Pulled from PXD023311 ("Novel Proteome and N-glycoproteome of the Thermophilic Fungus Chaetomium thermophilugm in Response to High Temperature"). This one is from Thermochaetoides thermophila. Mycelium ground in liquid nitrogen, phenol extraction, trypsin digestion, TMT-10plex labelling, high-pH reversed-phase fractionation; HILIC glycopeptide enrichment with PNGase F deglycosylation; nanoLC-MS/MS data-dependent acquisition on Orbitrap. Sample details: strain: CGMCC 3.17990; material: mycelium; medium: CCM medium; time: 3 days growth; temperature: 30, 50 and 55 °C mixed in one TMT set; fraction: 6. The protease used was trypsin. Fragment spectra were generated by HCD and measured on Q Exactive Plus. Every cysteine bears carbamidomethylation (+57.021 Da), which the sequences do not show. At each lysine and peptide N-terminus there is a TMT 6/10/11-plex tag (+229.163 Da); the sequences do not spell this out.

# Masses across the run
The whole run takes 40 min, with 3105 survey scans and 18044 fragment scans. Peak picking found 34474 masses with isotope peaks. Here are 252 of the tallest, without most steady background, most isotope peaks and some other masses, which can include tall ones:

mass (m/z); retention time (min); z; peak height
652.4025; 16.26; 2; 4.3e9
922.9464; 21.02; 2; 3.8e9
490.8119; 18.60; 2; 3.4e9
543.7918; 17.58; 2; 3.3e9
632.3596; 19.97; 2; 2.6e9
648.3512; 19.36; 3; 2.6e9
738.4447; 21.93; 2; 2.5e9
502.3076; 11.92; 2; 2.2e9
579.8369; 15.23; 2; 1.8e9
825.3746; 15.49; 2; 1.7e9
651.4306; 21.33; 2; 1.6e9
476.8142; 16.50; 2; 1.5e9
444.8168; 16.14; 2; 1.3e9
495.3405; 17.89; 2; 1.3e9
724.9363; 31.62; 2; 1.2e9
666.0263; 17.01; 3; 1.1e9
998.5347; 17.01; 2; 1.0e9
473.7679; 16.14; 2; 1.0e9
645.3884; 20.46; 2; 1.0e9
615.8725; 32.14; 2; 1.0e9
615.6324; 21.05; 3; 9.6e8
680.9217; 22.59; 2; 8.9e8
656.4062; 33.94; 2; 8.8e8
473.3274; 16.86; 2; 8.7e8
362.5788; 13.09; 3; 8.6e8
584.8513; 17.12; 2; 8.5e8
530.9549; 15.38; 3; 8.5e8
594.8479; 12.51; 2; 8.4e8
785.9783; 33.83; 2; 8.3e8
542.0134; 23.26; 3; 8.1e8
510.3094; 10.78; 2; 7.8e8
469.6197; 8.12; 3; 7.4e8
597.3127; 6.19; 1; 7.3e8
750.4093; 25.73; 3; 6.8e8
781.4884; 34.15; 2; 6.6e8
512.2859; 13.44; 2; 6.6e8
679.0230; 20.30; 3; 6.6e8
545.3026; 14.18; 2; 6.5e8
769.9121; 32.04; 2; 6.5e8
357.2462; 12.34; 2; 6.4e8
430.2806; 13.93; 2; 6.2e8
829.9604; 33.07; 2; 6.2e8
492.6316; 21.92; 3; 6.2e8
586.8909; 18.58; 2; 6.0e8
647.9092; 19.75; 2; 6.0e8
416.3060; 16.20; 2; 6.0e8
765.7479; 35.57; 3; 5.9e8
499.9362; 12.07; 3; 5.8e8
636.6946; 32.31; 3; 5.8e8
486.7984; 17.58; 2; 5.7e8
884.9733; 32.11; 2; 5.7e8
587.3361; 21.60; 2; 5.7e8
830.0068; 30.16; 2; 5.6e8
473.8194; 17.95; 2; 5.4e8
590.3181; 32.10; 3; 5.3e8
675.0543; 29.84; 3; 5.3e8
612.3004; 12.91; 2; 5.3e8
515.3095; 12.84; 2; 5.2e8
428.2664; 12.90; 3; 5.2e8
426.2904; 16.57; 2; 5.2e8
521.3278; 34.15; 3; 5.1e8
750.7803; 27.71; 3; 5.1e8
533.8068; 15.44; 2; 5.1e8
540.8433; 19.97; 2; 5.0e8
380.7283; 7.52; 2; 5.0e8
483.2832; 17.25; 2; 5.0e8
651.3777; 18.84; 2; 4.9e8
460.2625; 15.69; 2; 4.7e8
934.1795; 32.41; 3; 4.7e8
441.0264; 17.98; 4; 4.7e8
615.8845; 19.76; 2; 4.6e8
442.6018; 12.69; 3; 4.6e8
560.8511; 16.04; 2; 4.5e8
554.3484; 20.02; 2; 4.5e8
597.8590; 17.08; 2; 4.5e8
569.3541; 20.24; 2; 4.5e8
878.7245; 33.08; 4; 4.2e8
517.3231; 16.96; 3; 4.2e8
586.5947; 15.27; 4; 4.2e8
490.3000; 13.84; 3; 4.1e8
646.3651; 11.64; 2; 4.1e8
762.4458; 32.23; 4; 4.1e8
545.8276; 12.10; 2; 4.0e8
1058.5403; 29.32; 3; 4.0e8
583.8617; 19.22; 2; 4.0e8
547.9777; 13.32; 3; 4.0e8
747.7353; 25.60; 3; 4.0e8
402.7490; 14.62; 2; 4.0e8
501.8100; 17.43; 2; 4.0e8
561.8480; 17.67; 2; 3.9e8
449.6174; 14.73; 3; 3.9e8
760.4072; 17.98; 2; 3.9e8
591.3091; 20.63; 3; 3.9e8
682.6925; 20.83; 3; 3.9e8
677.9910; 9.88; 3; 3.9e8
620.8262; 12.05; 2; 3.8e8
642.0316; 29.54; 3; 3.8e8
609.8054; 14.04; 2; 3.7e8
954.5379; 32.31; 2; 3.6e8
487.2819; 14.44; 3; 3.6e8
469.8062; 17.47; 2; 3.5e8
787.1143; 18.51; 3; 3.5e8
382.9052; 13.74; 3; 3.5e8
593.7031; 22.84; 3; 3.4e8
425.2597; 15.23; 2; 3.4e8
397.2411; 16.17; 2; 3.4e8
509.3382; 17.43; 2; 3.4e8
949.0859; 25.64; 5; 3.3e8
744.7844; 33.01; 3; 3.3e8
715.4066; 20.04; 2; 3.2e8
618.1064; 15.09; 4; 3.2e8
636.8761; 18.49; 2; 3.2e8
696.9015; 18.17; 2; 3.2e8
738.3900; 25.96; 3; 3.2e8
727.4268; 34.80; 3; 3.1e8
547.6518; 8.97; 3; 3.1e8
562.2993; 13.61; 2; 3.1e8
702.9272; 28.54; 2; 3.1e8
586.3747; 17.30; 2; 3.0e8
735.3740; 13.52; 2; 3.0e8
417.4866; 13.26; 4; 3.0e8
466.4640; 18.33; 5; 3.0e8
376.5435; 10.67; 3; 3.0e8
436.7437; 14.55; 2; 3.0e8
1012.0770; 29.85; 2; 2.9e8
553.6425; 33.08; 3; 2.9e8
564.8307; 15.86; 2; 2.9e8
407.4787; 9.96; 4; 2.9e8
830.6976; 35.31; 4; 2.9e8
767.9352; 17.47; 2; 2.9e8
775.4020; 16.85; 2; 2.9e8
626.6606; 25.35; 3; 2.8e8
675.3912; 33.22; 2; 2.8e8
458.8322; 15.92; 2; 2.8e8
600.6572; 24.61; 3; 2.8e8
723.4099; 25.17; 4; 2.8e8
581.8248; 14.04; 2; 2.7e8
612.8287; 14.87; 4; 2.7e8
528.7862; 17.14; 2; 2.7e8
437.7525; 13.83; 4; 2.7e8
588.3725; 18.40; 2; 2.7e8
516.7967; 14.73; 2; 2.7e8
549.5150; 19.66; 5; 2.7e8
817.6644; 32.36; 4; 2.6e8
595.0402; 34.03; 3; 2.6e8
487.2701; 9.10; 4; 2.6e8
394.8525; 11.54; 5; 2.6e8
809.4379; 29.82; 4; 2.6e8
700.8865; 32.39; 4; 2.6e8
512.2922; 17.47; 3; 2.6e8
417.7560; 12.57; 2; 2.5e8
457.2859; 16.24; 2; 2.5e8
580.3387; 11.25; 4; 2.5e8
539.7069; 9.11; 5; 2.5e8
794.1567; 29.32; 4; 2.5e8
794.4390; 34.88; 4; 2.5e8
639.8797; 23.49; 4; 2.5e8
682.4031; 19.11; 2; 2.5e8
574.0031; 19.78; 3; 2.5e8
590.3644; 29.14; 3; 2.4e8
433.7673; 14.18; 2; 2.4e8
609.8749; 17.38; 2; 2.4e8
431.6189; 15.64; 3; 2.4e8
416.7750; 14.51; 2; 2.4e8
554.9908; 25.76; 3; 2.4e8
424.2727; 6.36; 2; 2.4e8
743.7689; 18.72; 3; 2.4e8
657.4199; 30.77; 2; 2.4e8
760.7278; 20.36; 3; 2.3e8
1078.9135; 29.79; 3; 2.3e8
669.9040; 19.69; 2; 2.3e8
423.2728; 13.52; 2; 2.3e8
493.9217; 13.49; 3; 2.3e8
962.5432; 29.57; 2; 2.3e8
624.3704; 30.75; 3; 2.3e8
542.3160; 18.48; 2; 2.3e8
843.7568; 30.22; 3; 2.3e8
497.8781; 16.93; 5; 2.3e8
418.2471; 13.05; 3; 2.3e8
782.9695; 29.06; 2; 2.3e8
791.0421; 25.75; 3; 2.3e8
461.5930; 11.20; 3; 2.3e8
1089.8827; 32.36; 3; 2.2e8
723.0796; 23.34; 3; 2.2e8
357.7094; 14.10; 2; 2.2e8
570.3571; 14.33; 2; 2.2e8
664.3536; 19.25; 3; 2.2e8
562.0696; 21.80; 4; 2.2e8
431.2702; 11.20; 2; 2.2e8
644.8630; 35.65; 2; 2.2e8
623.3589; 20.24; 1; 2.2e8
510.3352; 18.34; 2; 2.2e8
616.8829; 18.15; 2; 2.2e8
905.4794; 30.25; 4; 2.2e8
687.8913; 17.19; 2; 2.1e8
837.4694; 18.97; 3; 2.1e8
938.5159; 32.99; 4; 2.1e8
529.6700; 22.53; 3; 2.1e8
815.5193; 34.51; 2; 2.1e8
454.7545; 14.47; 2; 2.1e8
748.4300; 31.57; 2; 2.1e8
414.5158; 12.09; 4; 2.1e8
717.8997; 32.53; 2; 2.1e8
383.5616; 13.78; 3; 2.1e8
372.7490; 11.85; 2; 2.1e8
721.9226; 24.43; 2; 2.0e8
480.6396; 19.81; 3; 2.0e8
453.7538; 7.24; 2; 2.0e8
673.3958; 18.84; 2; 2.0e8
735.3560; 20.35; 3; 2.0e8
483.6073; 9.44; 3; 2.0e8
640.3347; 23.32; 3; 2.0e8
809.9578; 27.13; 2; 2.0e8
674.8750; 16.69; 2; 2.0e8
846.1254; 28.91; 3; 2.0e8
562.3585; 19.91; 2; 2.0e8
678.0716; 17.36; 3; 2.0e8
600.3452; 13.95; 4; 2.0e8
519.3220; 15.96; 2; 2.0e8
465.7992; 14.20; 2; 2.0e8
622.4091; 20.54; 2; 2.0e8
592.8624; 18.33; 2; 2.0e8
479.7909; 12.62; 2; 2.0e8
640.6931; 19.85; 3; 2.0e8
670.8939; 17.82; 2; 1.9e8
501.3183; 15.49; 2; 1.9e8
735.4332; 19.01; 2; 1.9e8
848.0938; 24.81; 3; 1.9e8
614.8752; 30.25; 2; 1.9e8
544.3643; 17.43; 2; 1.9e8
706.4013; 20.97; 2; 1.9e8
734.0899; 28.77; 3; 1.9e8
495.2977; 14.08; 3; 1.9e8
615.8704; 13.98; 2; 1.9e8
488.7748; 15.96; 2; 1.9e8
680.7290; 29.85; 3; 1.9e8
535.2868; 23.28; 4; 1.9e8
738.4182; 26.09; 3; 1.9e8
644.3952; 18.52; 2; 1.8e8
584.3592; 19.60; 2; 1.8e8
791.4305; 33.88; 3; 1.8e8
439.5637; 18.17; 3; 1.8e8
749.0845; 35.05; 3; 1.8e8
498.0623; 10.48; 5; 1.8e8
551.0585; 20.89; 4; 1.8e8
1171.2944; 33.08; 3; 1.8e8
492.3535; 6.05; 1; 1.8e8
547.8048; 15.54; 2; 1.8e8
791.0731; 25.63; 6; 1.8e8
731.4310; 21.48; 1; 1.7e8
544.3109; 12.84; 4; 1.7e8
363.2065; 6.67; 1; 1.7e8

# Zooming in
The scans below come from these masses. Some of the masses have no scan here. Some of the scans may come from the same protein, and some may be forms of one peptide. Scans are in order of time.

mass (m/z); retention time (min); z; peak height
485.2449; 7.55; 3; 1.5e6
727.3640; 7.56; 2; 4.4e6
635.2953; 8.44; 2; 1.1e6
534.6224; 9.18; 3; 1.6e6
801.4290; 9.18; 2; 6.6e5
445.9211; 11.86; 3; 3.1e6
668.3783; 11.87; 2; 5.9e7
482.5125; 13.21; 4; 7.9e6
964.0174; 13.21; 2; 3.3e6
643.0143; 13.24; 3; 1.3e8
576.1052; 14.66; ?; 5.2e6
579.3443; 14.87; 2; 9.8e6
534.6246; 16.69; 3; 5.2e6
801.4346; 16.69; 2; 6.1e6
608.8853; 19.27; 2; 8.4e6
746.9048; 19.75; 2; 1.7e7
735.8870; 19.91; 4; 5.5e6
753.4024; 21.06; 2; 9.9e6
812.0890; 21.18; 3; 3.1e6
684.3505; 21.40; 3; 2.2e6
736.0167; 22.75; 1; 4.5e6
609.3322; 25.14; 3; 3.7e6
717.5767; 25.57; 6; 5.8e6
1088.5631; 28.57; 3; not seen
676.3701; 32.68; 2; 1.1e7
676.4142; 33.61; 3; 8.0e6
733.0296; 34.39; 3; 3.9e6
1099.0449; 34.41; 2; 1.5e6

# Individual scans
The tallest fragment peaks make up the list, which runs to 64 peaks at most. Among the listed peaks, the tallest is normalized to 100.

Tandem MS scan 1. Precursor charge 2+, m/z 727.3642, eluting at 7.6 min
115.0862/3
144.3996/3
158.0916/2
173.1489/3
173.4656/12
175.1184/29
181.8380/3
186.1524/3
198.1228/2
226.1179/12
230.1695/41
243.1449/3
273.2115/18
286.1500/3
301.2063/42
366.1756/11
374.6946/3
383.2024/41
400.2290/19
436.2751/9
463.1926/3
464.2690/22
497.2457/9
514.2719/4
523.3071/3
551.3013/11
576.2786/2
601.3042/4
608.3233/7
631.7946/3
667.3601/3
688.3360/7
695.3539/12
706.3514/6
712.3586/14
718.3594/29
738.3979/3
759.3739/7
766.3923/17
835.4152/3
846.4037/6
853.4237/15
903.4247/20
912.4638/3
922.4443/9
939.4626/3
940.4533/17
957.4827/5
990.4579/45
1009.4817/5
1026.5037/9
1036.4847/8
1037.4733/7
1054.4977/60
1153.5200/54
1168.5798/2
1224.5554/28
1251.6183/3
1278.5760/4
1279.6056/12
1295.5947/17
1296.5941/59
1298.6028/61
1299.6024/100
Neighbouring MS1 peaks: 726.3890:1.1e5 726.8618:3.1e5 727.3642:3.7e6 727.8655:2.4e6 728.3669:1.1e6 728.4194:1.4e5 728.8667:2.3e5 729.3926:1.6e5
Explained peaks: 175.1184 (y1), 400.2290 (y3), 514.2719 (y4), 601.3042 (y5), 688.3360 (y6), 759.3739 (y7), 846.4037 (y8), 903.4247 (y9), 990.4579 (y10), 1153.5200 (y11), 301.2063 (b1), 464.2690 (b2), 551.3013 (b3), 608.3233 (b4), 695.3539 (b5), 766.3923 (b6), 853.4237 (b7), 940.4533 (b8), 1054.4977 (b9), 1279.6056 (b11), 158.0916 (y1-NH3), 286.1500 (y2-NH3), 383.2024 (y3-NH3), 497.2457 (y4-NH3), 835.4152 (b7-H2O), 922.4443 (b8-H2O), 1036.4847 (b9-H2O), 1037.4733 (b9-NH3), 273.2115 (a1), 436.2751 (a2), 523.3071 (a3), 667.3601 (a5), 738.3979 (a6), 912.4638 (a8), 1026.5037 (a9), 1251.6183 (a11), 718.3594 (prec-H2O++), 198.1228 (int PQ-CO), 226.1179 (int PQ), 230.1695 (intact tag)
ID: AYSGSASSNPQR
Estimated probability: 99%

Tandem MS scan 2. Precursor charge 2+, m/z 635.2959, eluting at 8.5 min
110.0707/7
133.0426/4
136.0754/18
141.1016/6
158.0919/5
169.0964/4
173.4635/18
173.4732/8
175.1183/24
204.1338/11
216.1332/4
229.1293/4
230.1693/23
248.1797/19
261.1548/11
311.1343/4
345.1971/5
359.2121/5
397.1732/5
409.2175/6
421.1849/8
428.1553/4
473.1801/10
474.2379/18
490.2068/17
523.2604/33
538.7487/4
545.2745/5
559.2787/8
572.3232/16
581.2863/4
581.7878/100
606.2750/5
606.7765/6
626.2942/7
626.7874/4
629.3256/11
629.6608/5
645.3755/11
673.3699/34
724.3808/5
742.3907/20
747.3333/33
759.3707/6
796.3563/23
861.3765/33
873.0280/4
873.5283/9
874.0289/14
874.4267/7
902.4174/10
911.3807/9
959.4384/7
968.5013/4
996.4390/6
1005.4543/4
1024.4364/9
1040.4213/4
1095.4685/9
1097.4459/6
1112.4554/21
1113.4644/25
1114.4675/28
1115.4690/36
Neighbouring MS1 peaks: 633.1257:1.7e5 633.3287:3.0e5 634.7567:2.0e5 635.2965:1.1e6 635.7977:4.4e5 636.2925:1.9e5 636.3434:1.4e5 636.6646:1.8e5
Explained peaks: 175.1183 (y1), 409.2175 (y3), 523.2604 (y4), 796.3563 (y7), 911.3807 (y8), 359.2121 (b1), 474.2379 (b2), 545.2745 (b3), 747.3333 (b5), 861.3765 (b6), 1024.4364 (b7), 1095.4685 (b8), 158.0919 (y1-NH3), 229.1293 (y2-NH3), 311.1343 (y5-NH3++), 996.4390 (a7), 626.2942 (prec-H2O++), 626.7874 (prec-NH3++), 136.0754 (Y immonium), 230.1693 (intact tag)
ID: EDASN(deam)NYAR
Estimated probability: 98%

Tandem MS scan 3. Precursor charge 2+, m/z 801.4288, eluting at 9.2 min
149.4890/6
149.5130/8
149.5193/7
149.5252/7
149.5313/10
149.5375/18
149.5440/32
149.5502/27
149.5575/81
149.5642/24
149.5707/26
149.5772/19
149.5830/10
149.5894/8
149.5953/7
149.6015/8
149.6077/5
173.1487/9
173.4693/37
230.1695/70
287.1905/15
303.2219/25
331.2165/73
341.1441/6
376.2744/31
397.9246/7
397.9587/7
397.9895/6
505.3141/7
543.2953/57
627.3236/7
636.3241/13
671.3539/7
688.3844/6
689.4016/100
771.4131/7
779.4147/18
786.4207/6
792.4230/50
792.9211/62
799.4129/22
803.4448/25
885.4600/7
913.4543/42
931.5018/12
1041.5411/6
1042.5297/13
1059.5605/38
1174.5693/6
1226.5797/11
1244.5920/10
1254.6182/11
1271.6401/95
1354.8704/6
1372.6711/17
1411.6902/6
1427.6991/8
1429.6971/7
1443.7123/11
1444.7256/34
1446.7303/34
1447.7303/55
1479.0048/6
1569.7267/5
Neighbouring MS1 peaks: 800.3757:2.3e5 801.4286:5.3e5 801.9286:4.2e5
Explained peaks: 376.2744 (y1), 505.3141 (y2), 689.4016 (y4), 803.4448 (y5), 931.5018 (y6), 1059.5605 (y7), 1271.6401 (y9), 636.3241 (y9++), 331.2165 (b1), 543.2953 (b3), 671.3539 (b4), 799.4129 (b5), 913.4543 (b6), 1226.5797 (b9), 786.4207 (y5-NH3), 1041.5411 (y7-H2O), 1042.5297 (y7-NH3), 1254.6182 (y9-NH3), 627.3236 (y9-H2O++), 303.2219 (a1), 771.4131 (a5), 885.4600 (a6), 792.4230 (prec-H2O++), 792.9211 (prec-NH3++), 341.1441 (int PDQ), 230.1695 (intact tag)
ID: TPDQQNPSEK
Estimated probability: 99%

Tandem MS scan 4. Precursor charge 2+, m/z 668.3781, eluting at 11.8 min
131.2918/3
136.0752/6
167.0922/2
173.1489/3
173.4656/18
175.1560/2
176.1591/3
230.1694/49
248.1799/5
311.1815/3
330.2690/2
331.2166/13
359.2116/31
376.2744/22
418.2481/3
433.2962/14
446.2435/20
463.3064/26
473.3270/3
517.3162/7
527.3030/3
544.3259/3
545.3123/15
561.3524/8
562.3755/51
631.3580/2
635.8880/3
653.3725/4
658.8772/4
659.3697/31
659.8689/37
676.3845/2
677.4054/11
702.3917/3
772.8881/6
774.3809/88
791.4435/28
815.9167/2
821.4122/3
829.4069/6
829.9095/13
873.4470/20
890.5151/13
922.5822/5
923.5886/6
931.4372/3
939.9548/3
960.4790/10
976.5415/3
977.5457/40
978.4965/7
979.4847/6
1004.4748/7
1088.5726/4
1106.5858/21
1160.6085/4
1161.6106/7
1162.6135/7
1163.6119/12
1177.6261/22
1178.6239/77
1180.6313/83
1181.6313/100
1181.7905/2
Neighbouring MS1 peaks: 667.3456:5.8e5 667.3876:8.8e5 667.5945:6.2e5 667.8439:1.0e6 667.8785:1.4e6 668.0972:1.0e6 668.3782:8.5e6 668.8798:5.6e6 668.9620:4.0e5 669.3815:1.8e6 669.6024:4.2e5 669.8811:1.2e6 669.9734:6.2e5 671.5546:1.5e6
Explained peaks: 376.2744 (y1), 463.3064 (y2), 562.3755 (y3), 677.4054 (y4), 791.4435 (y5), 890.5151 (y6), 977.5457 (y7), 359.2116 (b1), 446.2435 (b2), 545.3123 (b3), 774.3809 (b5), 873.4470 (b6), 960.4790 (b7), 527.3030 (b3-H2O), 331.2166 (a1), 418.2481 (a2), 517.3162 (a3), 659.3697 (prec-H2O++), 659.8689 (prec-NH3++), 230.1694 (intact tag)
ID: ESVNDVSK
Estimated probability: 99%

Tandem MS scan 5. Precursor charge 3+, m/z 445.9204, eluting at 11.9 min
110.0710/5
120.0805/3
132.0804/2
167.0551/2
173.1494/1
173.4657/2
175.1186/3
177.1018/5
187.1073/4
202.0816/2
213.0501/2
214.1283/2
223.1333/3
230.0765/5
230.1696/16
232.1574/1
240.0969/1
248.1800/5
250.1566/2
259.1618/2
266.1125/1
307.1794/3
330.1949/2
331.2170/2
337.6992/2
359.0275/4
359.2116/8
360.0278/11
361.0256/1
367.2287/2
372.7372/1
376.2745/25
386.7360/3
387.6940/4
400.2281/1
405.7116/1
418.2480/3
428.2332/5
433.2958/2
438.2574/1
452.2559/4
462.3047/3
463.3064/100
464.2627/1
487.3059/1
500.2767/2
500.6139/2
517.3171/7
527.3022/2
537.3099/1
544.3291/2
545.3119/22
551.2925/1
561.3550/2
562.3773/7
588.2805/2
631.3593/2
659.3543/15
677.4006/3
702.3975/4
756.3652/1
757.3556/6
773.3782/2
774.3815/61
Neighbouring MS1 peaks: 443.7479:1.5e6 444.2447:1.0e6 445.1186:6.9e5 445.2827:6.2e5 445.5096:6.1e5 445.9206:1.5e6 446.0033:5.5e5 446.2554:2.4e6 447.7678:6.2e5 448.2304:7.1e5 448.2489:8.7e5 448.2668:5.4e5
The same neutral mass as scan 4, in a different charge state and at about the same time. The peaks in common include scan 4's b1, b3, b5, y1, y2, y3 and y4.
Explained peaks: 376.2745 (y1), 463.3064 (y2), 232.1574 (y2++), 562.3773 (y3), 677.4006 (y4), 359.2116 (b1), 545.3119 (b3), 659.3543 (b4), 774.3815 (b5), 330.1949 (y4-H2O++), 428.2332 (b2-H2O), 527.3022 (b3-H2O), 756.3652 (b5-H2O), 757.3556 (b5-NH3), 331.2170 (a1), 418.2480 (a2), 517.3171 (a3), 631.3593 (a4), 187.1073 (int SV), 202.0816 (int ND-CO), 230.0765 (int ND), 230.1696 (intact tag)
ID: ESVNDVSK
Estimated probability: 99%

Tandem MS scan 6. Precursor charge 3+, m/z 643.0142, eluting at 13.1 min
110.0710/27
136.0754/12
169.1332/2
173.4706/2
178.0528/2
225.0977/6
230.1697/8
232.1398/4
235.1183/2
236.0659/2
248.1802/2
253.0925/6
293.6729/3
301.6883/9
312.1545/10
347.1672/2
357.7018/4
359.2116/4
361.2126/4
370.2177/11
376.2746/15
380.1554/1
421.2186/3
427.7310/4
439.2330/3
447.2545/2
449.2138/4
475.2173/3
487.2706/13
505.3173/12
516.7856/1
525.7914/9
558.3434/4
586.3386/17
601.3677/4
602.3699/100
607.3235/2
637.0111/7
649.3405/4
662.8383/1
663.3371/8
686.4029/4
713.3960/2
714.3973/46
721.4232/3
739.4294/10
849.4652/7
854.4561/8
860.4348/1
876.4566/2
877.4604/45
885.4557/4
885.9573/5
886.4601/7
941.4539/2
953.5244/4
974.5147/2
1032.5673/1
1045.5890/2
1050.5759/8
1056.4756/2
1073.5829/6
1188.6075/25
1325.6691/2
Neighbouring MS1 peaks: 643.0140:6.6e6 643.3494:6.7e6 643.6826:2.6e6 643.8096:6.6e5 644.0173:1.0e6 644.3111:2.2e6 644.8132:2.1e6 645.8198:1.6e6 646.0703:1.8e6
Explained peaks: 376.2746 (y1), 505.3173 (y2), 602.3699 (y3), 301.6883 (y3++), 739.4294 (y4), 370.2177 (y4++), 854.4561 (y5), 427.7310 (y5++), 953.5244 (y6), 1050.5759 (y7), 525.7914 (y7++), 607.3235 (y8++), 359.2116 (b1), 487.2706 (b2), 586.3386 (b3), 714.3973 (b4), 877.4604 (b5), 974.5147 (b6), 1073.5829 (b7), 1188.6075 (b8), 1325.6691 (b9), 663.3371 (b9++), 721.4232 (y4-H2O), 361.2126 (y4-H2O++), 1032.5673 (y7-H2O), 516.7856 (y7-H2O++), 662.8383 (y9-NH3++), 860.4348 (b5-NH3), 558.3434 (a3), 686.4029 (a4), 849.4652 (a5), 1045.5890 (a7), 637.0111 (prec-H2O+++), 225.0977 (int DH-CO), 235.1183 (int HP), 253.0925 (int DH), 312.1545 (int PVD), 449.2138 (int PVDH), 475.2173 (int YPVD), 110.0710 (H immonium), 136.0754 (Y immonium), 230.1697 (intact tag)
ID: EQVQYPVDHPEK
Estimated probability: 99%

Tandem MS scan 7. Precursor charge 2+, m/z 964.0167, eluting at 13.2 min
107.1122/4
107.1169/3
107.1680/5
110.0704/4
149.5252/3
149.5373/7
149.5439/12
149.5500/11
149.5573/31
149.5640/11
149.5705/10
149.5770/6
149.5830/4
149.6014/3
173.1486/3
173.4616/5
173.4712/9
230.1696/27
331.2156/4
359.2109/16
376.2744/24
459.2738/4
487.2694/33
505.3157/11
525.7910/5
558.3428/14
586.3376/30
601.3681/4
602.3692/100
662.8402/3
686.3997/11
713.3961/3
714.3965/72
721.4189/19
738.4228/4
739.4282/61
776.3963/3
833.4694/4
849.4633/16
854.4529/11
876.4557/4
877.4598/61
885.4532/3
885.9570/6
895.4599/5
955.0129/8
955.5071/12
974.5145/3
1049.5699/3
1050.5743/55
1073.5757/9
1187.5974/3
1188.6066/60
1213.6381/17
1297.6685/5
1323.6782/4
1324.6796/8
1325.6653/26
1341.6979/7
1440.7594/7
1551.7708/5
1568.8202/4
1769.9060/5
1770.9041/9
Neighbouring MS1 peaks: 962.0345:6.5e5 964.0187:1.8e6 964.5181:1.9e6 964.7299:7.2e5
The same neutral mass as scan 6, in a different charge state and at about the same time. The peaks in common include scan 6's b9, y1, y2, y3, y4, y5, y7 and y7++.
Explained peaks: 376.2744 (y1), 505.3157 (y2), 602.3692 (y3), 739.4282 (y4), 854.4529 (y5), 1050.5743 (y7), 525.7910 (y7++), 1213.6381 (y8), 1341.6979 (y9), 1440.7594 (y10), 1568.8202 (y11), 359.2109 (b1), 487.2694 (b2), 586.3376 (b3), 714.3965 (b4), 877.4598 (b5), 974.5145 (b6), 1073.5757 (b7), 1188.6066 (b8), 1325.6653 (b9), 1551.7708 (b11), 721.4189 (y4-H2O), 1323.6782 (y9-H2O), 1324.6796 (y9-NH3), 662.8402 (y9-NH3++), 331.2156 (a1), 459.2738 (a2), 558.3428 (a3), 686.3997 (a4), 849.4633 (a5), 1297.6685 (a9), 955.0129 (prec-H2O++), 955.5071 (prec-NH3++), 110.0704 (H immonium), 230.1696 (intact tag)
ID: EQVQYPVDHPEK
Estimated probability: 99%

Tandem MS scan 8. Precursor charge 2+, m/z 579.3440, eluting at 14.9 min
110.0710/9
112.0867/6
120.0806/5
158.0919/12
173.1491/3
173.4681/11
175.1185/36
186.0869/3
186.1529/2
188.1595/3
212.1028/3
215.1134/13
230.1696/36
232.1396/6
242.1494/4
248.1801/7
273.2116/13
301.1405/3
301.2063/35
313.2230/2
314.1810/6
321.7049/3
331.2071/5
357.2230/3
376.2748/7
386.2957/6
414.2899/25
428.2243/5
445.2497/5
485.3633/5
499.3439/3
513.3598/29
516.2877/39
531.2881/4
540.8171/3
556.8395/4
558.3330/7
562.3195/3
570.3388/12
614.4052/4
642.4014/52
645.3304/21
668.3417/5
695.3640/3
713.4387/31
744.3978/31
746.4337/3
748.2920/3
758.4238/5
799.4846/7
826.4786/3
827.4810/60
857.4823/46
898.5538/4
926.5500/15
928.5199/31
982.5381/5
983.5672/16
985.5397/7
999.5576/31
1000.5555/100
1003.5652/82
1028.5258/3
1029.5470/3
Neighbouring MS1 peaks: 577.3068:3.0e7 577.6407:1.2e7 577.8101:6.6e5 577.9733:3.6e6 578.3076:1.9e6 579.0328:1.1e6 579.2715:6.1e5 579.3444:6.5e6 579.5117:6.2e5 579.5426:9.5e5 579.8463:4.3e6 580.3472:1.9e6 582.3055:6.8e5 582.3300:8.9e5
Explained peaks: 175.1185 (y1), 232.1396 (y2), 331.2071 (y3), 445.2497 (y4), 516.2877 (y5), 645.3304 (y6), 744.3978 (y7), 857.4823 (y8), 301.2063 (b1), 414.2899 (b2), 513.3598 (b3), 642.4014 (b4), 713.4387 (b5), 827.4810 (b6), 926.5500 (b7), 983.5672 (b8), 158.0919 (y1-NH3), 215.1134 (y2-NH3), 314.1810 (y3-NH3), 428.2243 (y4-NH3), 273.2116 (a1), 386.2957 (a2), 485.3633 (a3), 614.4052 (a4), 799.4846 (a6), 898.5538 (a7), 570.3388 (prec-H2O++), 186.0869 (int AN), 112.0867 (R-NH3 immonium), 230.1696 (intact tag)
ID: ALVEANVGR
Estimated probability: 99%

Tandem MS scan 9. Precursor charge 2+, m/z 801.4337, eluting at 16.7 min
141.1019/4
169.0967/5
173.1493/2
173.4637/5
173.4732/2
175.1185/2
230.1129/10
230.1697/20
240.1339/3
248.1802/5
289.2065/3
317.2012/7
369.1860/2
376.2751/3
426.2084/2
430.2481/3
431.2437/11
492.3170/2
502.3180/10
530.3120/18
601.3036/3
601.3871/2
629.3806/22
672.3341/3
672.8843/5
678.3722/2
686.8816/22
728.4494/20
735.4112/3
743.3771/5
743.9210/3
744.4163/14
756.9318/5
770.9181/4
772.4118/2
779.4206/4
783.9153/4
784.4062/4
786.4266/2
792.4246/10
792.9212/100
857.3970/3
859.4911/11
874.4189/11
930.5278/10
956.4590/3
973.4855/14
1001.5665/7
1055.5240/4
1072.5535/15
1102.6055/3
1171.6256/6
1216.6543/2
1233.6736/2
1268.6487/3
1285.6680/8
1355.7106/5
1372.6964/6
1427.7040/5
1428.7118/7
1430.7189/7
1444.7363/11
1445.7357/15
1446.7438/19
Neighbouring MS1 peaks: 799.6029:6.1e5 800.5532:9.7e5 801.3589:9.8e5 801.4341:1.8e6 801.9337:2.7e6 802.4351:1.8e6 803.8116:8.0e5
Explained peaks: 230.1129 (y2), 601.3036 (y5), 672.3341 (y6), 743.3771 (y7), 874.4189 (y8), 973.4855 (y9), 1072.5535 (y10), 1171.6256 (y11), 1285.6680 (y12), 317.2012 (b1), 431.2437 (b2), 530.3120 (b3), 629.3806 (b4), 728.4494 (b5), 859.4911 (b6), 930.5278 (b7), 1001.5665 (b8), 1102.6055 (b9), 1216.6543 (b10), 686.8816 (b11++), 735.4112 (b12++), 369.1860 (y3-NH3), 857.3970 (y8-NH3), 956.4590 (y9-NH3), 1055.5240 (y10-NH3), 1268.6487 (y12-NH3), 678.3722 (b11-NH3++), 289.2065 (a1), 502.3180 (a3), 601.3871 (a4), 792.4246 (prec-H2O++), 792.9212 (prec-NH3++), 230.1697 (intact tag)
ID: SNVVVMAATNRPN
Estimated probability: 99%

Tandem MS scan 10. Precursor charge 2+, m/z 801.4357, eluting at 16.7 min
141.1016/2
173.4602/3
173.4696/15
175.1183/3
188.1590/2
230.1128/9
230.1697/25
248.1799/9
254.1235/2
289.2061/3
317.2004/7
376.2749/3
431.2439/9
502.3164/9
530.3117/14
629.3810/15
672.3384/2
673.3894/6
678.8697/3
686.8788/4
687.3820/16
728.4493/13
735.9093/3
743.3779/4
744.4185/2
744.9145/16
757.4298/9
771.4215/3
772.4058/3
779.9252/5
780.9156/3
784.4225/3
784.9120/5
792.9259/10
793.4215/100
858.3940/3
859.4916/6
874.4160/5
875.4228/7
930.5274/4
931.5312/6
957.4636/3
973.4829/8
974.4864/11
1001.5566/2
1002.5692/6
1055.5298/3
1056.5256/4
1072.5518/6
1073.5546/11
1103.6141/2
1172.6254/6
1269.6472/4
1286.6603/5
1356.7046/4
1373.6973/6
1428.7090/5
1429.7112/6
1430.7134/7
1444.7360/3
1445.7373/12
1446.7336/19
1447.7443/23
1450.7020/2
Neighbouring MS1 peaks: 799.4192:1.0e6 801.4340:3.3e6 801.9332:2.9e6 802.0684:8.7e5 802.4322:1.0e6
The same precursor as scan 9 and at about the same time. The peaks in common include scan 9's b8, b11++, y2, y6, y7, y8, y9 and y10.
Explained peaks: 230.1128 (y2), 672.3384 (y6), 743.3779 (y7), 874.4160 (y8), 973.4829 (y9), 1072.5518 (y10), 317.2004 (b1), 431.2439 (b2), 530.3117 (b3), 629.3810 (b4), 728.4493 (b5), 859.4916 (b6), 930.5274 (b7), 1001.5566 (b8), 686.8788 (b11++), 1055.5298 (y10-NH3), 289.2061 (a1), 502.3164 (a3), 792.9259 (prec-NH3++), 230.1697 (intact tag)
ID: SNVVVMAATNRPN
Estimated probability: 99%

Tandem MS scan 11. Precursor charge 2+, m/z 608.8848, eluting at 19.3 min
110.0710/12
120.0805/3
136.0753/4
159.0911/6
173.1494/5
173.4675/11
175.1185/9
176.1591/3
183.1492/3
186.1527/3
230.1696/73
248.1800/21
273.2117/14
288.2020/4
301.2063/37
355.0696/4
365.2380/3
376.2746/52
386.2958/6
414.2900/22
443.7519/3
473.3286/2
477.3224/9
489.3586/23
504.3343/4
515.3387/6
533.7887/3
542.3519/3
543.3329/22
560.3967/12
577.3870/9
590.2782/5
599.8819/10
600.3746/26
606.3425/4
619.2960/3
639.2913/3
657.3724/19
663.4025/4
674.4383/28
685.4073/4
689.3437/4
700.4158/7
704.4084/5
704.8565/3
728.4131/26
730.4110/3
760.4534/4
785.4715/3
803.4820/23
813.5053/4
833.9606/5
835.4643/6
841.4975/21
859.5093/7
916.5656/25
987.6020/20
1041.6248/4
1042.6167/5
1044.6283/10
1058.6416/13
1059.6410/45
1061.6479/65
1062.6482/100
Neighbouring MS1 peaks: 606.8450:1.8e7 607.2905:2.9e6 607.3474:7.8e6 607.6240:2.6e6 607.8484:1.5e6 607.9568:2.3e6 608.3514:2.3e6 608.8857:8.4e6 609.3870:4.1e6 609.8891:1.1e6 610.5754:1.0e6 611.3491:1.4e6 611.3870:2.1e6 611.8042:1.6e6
Explained peaks: 376.2746 (y1), 489.3586 (y2), 560.3967 (y3), 674.4383 (y4), 803.4820 (y5), 916.5656 (y6), 301.2063 (b1), 414.2900 (b2), 543.3329 (b3), 657.3724 (b4), 728.4131 (b5), 841.4975 (b6), 785.4715 (y5-H2O), 273.2117 (a1), 386.2958 (a2), 515.3387 (a3), 700.4158 (a5), 813.5053 (a6), 599.8819 (prec-H2O++), 600.3746 (prec-NH3++), 230.1696 (intact tag)
ID: ALENALK
Estimated probability: 99%

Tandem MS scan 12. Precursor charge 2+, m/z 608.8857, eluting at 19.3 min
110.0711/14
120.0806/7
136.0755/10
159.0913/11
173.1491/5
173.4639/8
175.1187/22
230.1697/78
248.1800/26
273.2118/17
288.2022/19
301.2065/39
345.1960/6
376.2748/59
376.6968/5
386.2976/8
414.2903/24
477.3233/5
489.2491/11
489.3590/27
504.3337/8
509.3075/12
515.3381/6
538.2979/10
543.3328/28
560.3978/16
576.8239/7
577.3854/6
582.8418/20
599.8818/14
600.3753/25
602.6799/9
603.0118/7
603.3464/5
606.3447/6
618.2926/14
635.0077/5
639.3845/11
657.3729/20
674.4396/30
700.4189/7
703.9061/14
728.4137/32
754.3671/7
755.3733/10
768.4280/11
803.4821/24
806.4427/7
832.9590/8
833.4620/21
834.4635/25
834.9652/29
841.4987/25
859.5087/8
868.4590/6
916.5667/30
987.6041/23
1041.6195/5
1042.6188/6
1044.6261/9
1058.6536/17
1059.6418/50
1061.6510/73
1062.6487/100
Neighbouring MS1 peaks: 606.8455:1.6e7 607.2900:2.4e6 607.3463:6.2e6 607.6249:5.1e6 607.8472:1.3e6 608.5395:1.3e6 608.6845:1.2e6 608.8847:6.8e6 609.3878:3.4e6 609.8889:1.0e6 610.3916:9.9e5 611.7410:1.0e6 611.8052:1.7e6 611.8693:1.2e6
Same precursor as scan 11 and at about the same time. Recurring here: that scan's b5, b6, y1, y2, y3, y4, y5 and y6.
Explained peaks: 376.2748 (y1), 489.3590 (y2), 560.3978 (y3), 674.4396 (y4), 803.4821 (y5), 916.5667 (y6), 301.2065 (b1), 414.2903 (b2), 543.3328 (b3), 657.3729 (b4), 728.4137 (b5), 841.4987 (b6), 273.2118 (a1), 386.2976 (a2), 515.3381 (a3), 700.4189 (a5), 599.8818 (prec-H2O++), 600.3753 (prec-NH3++), 230.1697 (intact tag)
ID: ALENALK
Estimated probability: 99%

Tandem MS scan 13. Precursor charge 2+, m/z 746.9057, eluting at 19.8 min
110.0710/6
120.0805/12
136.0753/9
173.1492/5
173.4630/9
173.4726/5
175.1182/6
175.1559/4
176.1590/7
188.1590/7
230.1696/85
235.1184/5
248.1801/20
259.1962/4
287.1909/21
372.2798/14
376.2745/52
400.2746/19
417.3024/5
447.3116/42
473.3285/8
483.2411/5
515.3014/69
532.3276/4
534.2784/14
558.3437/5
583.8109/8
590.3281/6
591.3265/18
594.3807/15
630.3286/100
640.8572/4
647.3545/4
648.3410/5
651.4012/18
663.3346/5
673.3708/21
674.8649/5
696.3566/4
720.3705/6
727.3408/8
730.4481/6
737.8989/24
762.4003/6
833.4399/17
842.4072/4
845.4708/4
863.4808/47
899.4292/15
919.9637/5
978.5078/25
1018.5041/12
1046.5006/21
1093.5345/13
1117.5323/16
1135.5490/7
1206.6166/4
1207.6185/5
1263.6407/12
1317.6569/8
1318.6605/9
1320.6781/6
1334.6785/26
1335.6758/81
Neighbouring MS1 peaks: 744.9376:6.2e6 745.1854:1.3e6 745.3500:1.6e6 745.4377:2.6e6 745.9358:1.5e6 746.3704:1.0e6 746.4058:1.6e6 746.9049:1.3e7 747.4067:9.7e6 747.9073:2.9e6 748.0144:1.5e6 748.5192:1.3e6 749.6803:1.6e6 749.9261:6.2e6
Explained peaks: 376.2745 (y1), 447.3116 (y2), 594.3807 (y3), 651.4012 (y4), 863.4808 (y6), 978.5078 (y7), 1093.5345 (y8), 1206.6166 (y9), 287.1909 (b1), 400.2746 (b2), 515.3014 (b3), 630.3286 (b4), 842.4072 (b6), 899.4292 (b7), 1046.5006 (b8), 1117.5323 (b9), 845.4708 (y6-H2O), 727.3408 (b5-H2O), 259.1962 (a1), 372.2798 (a2), 1018.5041 (a8), 737.8989 (prec-H2O++), 120.0805 (F immonium), 230.1696 (intact tag), 1207.6185 (y9 isotope)
ID: GLDDDPGFAK
Estimated probability: 90%
Other candidates: GLDDPDGFAK (prob. 5%)
These differ by one swap of neighbours.

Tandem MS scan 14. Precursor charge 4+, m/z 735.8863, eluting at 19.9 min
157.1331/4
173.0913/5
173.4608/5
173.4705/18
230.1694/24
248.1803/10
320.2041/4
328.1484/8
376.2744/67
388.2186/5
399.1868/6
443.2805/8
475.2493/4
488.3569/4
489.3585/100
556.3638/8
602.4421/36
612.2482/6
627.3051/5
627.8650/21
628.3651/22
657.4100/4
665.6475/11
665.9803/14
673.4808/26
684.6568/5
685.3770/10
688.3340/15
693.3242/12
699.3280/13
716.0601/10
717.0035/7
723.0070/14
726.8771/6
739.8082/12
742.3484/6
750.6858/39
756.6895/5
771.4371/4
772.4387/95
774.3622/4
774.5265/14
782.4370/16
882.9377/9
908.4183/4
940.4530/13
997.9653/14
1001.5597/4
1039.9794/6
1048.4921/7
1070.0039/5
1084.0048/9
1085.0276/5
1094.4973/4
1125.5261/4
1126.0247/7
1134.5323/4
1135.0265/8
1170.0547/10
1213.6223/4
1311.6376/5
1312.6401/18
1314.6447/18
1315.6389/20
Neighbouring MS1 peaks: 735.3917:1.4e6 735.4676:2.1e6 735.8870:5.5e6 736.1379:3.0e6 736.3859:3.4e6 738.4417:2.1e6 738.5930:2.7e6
Explained peaks: 376.2744 (y1), 489.3585 (y2), 602.4421 (y3), 673.4808 (y4), 774.5265 (y5), 443.2805 (b2), 556.3638 (b3), 657.4100 (b4), 772.4387 (b5), 1213.6223 (b10), 882.9377 (b14++), 940.4530 (b15++), 627.3051 (b15+++), 997.9653 (b16++), 665.6475 (b16+++), 1048.4921 (b17++), 699.3280 (b17+++), 1084.0048 (b18++), 723.0070 (b18+++), 1134.5323 (b19++), 756.6895 (b19+++), 1170.0547 (b20++), 1039.9794 (b17-NH3++), 1125.5261 (b19-H2O++), 1126.0247 (b19-NH3++), 173.0913 (int TA), 230.1694 (intact tag), 665.9803 (b16+++ isotope), 1135.0265 (b19++ isotope)
ID: VNLTDPSGAEHREEN(deam)DTATAILK
Estimated probability: 98%

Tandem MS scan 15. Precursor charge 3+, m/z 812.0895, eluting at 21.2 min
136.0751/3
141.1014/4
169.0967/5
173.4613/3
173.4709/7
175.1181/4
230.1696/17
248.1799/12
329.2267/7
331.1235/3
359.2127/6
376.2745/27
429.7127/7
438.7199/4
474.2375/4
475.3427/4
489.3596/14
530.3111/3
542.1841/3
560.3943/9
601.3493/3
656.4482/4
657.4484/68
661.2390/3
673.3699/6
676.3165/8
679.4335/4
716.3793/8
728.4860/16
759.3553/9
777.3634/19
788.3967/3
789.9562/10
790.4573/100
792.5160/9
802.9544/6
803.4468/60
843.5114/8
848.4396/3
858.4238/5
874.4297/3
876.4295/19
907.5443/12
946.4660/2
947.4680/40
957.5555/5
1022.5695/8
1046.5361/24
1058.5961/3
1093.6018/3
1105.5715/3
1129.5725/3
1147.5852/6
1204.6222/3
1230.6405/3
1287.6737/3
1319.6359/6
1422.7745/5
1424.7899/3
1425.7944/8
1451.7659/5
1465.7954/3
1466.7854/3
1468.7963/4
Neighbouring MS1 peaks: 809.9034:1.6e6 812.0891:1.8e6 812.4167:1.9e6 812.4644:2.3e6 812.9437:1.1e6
Explained peaks: 376.2745 (y1), 489.3596 (y2), 560.3943 (y3), 657.4484 (y4), 329.2267 (y4++), 728.4860 (y5), 843.5114 (y6), 957.5555 (y7), 1058.5961 (y8), 1230.6405 (y10), 1287.6737 (y11), 359.2127 (b1), 676.3165 (b4), 777.3634 (b5), 876.4295 (b6), 947.4680 (b7), 1046.5361 (b8), 1147.5852 (b9), 1319.6359 (b11), 759.3553 (b5-H2O), 858.4238 (b6-H2O), 1129.5725 (b9-H2O), 848.4396 (a6), 141.1014 (int AP-CO), 169.0967 (int AP), 331.1235 (int TND), 230.1696 (intact tag)
ID: EMGETVAVTGDGTNDAPALK
Estimated probability: 99%

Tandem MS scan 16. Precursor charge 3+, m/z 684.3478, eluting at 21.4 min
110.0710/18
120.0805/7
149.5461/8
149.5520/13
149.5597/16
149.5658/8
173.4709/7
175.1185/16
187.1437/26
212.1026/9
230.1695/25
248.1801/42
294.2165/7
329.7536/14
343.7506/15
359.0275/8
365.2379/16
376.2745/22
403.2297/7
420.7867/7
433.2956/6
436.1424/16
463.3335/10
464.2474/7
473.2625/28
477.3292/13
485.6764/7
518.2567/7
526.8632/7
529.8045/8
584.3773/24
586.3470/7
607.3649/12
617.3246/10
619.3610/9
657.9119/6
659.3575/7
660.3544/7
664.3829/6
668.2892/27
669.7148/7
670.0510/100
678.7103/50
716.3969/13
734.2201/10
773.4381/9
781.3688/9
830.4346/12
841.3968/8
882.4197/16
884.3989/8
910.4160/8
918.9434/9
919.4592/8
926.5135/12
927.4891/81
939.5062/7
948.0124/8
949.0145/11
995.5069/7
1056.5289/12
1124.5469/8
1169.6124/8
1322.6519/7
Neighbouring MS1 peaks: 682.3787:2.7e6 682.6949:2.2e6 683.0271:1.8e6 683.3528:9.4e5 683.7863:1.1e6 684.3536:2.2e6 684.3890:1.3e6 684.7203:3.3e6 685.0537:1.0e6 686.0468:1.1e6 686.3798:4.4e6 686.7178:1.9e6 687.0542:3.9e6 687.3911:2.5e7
Explained peaks: 175.1185 (y1), 403.2297 (y3), 518.2567 (y4), 617.3246 (y5), 716.3969 (y6), 830.4346 (y7), 927.4891 (y8), 464.2474 (y8++), 1056.5289 (y9), 1169.6124 (y10), 607.3649 (b3), 882.4197 (b5), 995.5069 (b6), 1124.5469 (b7), 230.1695 (intact tag)
ID: TIYCDLEPNVVDEVR
Estimated probability: 99%

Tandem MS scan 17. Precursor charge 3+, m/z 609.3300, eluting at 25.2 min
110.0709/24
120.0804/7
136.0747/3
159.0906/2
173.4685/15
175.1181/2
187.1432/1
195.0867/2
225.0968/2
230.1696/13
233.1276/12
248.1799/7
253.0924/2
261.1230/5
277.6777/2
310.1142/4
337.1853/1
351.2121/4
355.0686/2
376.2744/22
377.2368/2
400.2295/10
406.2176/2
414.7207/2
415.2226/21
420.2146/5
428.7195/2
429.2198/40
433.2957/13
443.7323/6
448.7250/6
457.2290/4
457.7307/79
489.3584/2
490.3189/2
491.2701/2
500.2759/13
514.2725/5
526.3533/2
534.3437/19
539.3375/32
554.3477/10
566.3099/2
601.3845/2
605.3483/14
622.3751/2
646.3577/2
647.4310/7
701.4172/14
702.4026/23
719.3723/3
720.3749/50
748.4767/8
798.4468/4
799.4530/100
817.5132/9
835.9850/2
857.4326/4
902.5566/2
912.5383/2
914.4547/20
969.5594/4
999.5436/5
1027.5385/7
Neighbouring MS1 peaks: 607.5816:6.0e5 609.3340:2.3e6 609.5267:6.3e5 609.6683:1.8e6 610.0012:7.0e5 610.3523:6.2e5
Explained peaks: 376.2744 (y1), 539.3375 (y2), 702.4026 (y3), 799.4530 (y4), 400.2295 (y4++), 912.5383 (y5), 969.5594 (y6), 377.2368 (b1), 490.3189 (b2), 605.3483 (b3), 720.3749 (b4), 857.4326 (b5), 429.2198 (b5++), 914.4547 (b6), 457.7307 (b6++), 1027.5385 (b7), 514.2725 (b7++), 420.2146 (b5-H2O++), 448.7250 (b6-H2O++), 999.5436 (a7), 195.0867 (int HG), 225.0968 (int DH-CO), 233.1276 (int PY-CO), 253.0924 (int DH), 261.1230 (int PY), 310.1142 (int DHG), 110.0709 (H immonium), 120.0804 (F immonium), 136.0747 (Y immonium), 230.1696 (intact tag)
ID: FLDDHGIPYYK
Estimated probability: 90%

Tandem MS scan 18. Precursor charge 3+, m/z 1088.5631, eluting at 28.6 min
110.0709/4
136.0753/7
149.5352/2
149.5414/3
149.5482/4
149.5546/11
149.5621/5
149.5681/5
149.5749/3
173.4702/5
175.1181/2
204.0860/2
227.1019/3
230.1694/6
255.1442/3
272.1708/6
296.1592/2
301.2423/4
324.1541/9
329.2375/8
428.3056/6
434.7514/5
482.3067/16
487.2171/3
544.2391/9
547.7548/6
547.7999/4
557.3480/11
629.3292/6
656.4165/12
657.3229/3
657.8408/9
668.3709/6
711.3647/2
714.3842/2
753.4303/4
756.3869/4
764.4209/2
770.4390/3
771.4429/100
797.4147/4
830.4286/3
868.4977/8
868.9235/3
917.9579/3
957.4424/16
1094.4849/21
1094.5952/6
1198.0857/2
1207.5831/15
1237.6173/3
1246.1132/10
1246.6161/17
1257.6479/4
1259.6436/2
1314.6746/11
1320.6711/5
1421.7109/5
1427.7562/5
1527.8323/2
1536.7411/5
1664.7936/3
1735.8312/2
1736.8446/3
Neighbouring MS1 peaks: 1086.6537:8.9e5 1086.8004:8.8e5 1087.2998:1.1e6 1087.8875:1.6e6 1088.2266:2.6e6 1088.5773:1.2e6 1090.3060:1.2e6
Explained peaks: 175.1181 (y1), 272.1708 (y2), 482.3067 (y4), 668.3709 (y6), 797.4147 (y7), 957.4424 (y8), 547.7548 (y9++), 1207.5831 (y10), 1320.6711 (y11), 1421.7109 (y12), 711.3647 (y12++), 1536.7411 (y13), 1664.7936 (y14), 1735.8312 (y15), 917.9579 (y16++), 1246.1132 (y22++), 329.2375 (b1), 428.3056 (b2), 557.3480 (b3), 656.4165 (b4), 771.4429 (b5), 868.4977 (b6), 1094.5952 (b8), 1257.6479 (b9), 1314.6746 (b10), 1427.7562 (b11), 255.1442 (y2-NH3), 753.4303 (b5-H2O), 301.2423 (a1), 227.1019 (int PE), 324.1541 (int PPE), 487.2171 (int PPEY), 544.2391 (int PPEYG), 657.3229 (int PPEYGI), 110.0709 (H immonium), 136.0753 (Y immonium), 230.1694 (intact tag), 1246.6161 (y22++ isotope), 1736.8446 (y15 isotope)
ID: VVEVDPPEYGIVAQDTIIHCEGEPIPR as its M+2 isotope
Estimated probability: 99%

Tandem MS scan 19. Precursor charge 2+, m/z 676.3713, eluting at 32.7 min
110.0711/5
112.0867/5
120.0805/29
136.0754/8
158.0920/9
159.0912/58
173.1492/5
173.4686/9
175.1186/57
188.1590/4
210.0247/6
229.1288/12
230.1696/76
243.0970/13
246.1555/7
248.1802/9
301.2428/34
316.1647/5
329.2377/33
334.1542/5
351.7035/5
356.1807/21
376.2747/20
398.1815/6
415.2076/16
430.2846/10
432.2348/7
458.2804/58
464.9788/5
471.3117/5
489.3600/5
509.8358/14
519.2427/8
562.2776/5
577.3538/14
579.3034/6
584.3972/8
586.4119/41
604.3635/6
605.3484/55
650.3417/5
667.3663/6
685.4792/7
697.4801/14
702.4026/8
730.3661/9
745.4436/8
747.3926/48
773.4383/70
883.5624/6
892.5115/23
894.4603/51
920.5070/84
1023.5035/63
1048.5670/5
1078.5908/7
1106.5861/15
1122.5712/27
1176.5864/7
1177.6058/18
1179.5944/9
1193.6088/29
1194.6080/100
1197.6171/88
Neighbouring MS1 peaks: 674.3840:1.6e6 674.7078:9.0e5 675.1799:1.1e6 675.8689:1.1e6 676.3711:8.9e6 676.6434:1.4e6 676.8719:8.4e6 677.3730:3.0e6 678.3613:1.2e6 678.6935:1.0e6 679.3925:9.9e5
Explained peaks: 175.1186 (y1), 246.1555 (y2), 432.2348 (y3), 579.3034 (y4), 650.3417 (y5), 747.3926 (y6), 894.4603 (y7), 1023.5035 (y8), 329.2377 (b1), 458.2804 (b2), 605.3484 (b3), 702.4026 (b4), 773.4383 (b5), 920.5070 (b6), 1106.5861 (b7), 158.0920 (y1-NH3), 229.1288 (y2-NH3), 415.2076 (y3-NH3), 562.2776 (y4-NH3), 730.3661 (y6-NH3), 301.2428 (a1), 430.2846 (a2), 577.3538 (a3), 745.4436 (a5), 892.5115 (a6), 1078.5908 (a7), 667.3663 (prec-H2O++), 316.1647 (int FPA), 334.1542 (int FW), 112.0867 (R-NH3 immonium), 120.0805 (F immonium), 159.0912 (W immonium), 230.1696 (intact tag)
ID: VEFPAFWAR
Estimated probability: 99%

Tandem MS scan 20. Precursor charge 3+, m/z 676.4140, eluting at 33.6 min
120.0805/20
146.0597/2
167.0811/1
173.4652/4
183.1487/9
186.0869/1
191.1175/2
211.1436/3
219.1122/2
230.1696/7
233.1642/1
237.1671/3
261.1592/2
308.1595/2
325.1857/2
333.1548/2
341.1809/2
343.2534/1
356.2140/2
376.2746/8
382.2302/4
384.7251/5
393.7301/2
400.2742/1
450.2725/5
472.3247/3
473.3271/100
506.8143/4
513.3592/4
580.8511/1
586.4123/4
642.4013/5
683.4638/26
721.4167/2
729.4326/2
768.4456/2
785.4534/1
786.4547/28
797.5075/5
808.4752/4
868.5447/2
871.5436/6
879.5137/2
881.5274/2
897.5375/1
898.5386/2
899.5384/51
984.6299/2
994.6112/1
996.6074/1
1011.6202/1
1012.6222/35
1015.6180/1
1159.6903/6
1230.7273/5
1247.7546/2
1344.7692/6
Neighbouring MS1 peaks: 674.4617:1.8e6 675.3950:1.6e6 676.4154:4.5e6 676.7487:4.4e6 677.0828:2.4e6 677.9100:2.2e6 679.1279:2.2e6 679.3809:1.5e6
Explained peaks: 376.2746 (y1), 473.3271 (y2), 237.1671 (y2++), 586.4123 (y3), 683.4638 (y4), 797.5075 (y5), 868.5447 (y6), 1015.6180 (y7), 343.2534 (b1), 400.2742 (b2), 513.3592 (b3), 642.4013 (b4), 729.4326 (b5), 786.4547 (b6), 899.5384 (b7), 1012.6222 (b8), 1159.6903 (b9), 1230.7273 (b10), 1344.7692 (b11), 768.4456 (b6-H2O), 881.5274 (b7-H2O), 994.6112 (b8-H2O), 871.5436 (a7), 984.6299 (a8), 183.1487 (int PI-CO), 186.0869 (int AN), 191.1175 (int FA-CO), 211.1436 (int PI), 219.1122 (int FA), 233.1642 (int LF-CO), 261.1592 (int LF), 325.1857 (int NPI), 333.1548 (int FAN), 120.0805 (F immonium), 230.1696 (intact tag)
ID: LGIESGLLFANPIPK
Estimated probability: 99%

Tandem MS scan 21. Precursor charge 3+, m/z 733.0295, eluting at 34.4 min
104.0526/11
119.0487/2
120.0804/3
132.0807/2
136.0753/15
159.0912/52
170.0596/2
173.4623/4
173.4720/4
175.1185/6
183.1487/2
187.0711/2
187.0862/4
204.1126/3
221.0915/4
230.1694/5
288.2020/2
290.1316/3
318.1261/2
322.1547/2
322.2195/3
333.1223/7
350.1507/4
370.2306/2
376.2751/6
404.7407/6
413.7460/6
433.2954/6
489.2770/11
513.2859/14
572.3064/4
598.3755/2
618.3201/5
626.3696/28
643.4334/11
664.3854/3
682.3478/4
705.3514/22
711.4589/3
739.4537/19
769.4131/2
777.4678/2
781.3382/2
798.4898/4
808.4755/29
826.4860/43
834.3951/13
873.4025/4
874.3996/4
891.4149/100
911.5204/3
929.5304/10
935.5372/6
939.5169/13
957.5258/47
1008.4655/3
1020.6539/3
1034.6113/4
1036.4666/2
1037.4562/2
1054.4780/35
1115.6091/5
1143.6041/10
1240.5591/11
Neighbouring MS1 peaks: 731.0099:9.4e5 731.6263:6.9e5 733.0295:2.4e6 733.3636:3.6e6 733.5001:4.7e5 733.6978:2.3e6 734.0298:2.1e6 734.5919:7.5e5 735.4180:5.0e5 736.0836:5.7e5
Explained peaks: 175.1185 (y1), 288.2020 (y2), 489.2770 (y4), 618.3201 (y5), 705.3514 (y6), 834.3951 (y7), 891.4149 (y8), 1240.5591 (y10), 513.2859 (b3), 626.3696 (b4), 739.4537 (b5), 826.4860 (b6), 957.5258 (b7), 873.4025 (y8-H2O), 808.4755 (b6-H2O), 939.5169 (b7-H2O), 598.3755 (a4), 711.4589 (a5), 798.4898 (a6), 929.5304 (a7), 187.0711 (int GE), 322.1547 (int W(ox)F-CO), 350.1507 (int W(ox)F), 104.0526 (M immonium), 120.0804 (F immonium), 159.0912 (W immonium), 230.1694 (intact tag), 874.3996 (y8-H2O isotope)
ID: GPELLSMW(ox)FGESESNIR
Estimated probability: 98%

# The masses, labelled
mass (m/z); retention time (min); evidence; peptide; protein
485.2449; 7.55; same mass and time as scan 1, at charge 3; AYSGSASSNPQR; Calcium-transporting ATPase (G0SAN4)
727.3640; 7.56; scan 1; AYSGSASSNPQR; Calcium-transporting ATPase (G0SAN4)
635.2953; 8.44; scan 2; EDASN(deam)NYAR; Tubulin alpha chain (G0S1Y1)
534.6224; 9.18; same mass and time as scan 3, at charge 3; TPDQQNPSEK; Calcium-transporting ATPase (G0SAN4)
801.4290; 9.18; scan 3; TPDQQNPSEK; Calcium-transporting ATPase (G0SAN4)
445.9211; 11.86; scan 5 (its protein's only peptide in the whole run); ESVNDVSK; Uncharacterized protein (G0SDM6) (rests on one peptide)
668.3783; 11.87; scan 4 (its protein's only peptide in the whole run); ESVNDVSK; Uncharacterized protein (G0SDM6) (rests on one peptide)
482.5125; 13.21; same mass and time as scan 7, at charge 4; EQVQYPVDHPEK; Putative cell division control protein (G0S6Y2)
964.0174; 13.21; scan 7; EQVQYPVDHPEK; Putative cell division control protein (G0S6Y2)
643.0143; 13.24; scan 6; EQVQYPVDHPEK; Putative cell division control protein (G0S6Y2)
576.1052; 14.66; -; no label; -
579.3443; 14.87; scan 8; ALVEANVGR; Carbohydrate kinase PfkB domain-containing protein (G0SBN7)
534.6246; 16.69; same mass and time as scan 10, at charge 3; SNVVVMAATNRPN; Putative cell division control protein (G0S6Y2)
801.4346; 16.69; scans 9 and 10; SNVVVMAATNRPN; Putative cell division control protein (G0S6Y2)
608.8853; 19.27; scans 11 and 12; ALENALK; Putative aminotransferase class I and II family protein (G0S7D8)
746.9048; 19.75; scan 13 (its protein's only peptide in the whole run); GLDDDPGFAK; Phospholipase/carboxylesterase/thioesterase domain-containing protein (G0SGK4) (rests on one peptide)
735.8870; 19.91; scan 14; VNLTDPSGAEHREEN(deam)DTATAILK; Putative cell division control protein (G0S6Y2)
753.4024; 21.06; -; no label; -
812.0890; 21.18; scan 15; EMGETVAVTGDGTNDAPALK; Calcium-transporting ATPase (G0SAN4)
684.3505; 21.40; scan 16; TIYCDLEPNVVDEVR; Tubulin alpha chain (G0S1Y1)
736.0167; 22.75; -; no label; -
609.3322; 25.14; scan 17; FLDDHGIPYYK; Putative aminotransferase class I and II family protein (G0S7D8)
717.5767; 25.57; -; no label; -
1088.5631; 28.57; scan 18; VVEVDPPEYGIVAQDTIIHCEGEPIPR as its M+2 isotope; Putative cell division control protein (G0S6Y2)
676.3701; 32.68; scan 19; VEFPAFWAR; Carbohydrate kinase PfkB domain-containing protein (G0SBN7)
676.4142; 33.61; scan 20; LGIESGLLFANPIPK; Carbohydrate kinase PfkB domain-containing protein (G0SBN7)
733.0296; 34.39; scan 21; GPELLSMW(ox)FGESESNIR; Putative cell division control protein (G0S6Y2)
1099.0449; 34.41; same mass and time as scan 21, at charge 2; GPELLSMW(ox)FGESESNIR; Putative cell division control protein (G0S6Y2)

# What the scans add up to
- Scans 1, 3 and 15: 3 peptides of Calcium-transporting ATPase (CTHT_0042900, G0SAN4, Chaetomium thermophilum). These scans cover residues 228-239, 610-619 and 900-919 of its 1431 residues.
- Scans 2 and 16: 2 peptides of Tubulin alpha chain (CTHT_0015250, G0S1Y1, Chaetomium thermophilum). These scans cover residues 65-79 and 97-105 of its 449 residues.
- Scans 6, 7, 9, 10, 14, 18 and 21: 5 peptides of Putative cell division control protein (CTHT_0027280, G0S6Y2, Chaetomium thermophilum). These scans cover residues 12-34, 181-207, 355-367, 508-519 and 561-577 of its 819 residues.
- Scans 8, 19 and 20: 3 peptides of Carbohydrate kinase PfkB domain-containing protein (CTHT_0054230, G0SBN7, Chaetomium thermophilum). These scans cover residues 218-226, 252-266 and 318-326 of its 818 residues.
- Scans 11, 12 and 17: 2 peptides of Putative aminotransferase class I and II family protein (CTHT_0036500, G0S7D8, Chaetomium thermophilum). These scans cover residues 128-134 and 296-306 of its 410 residues.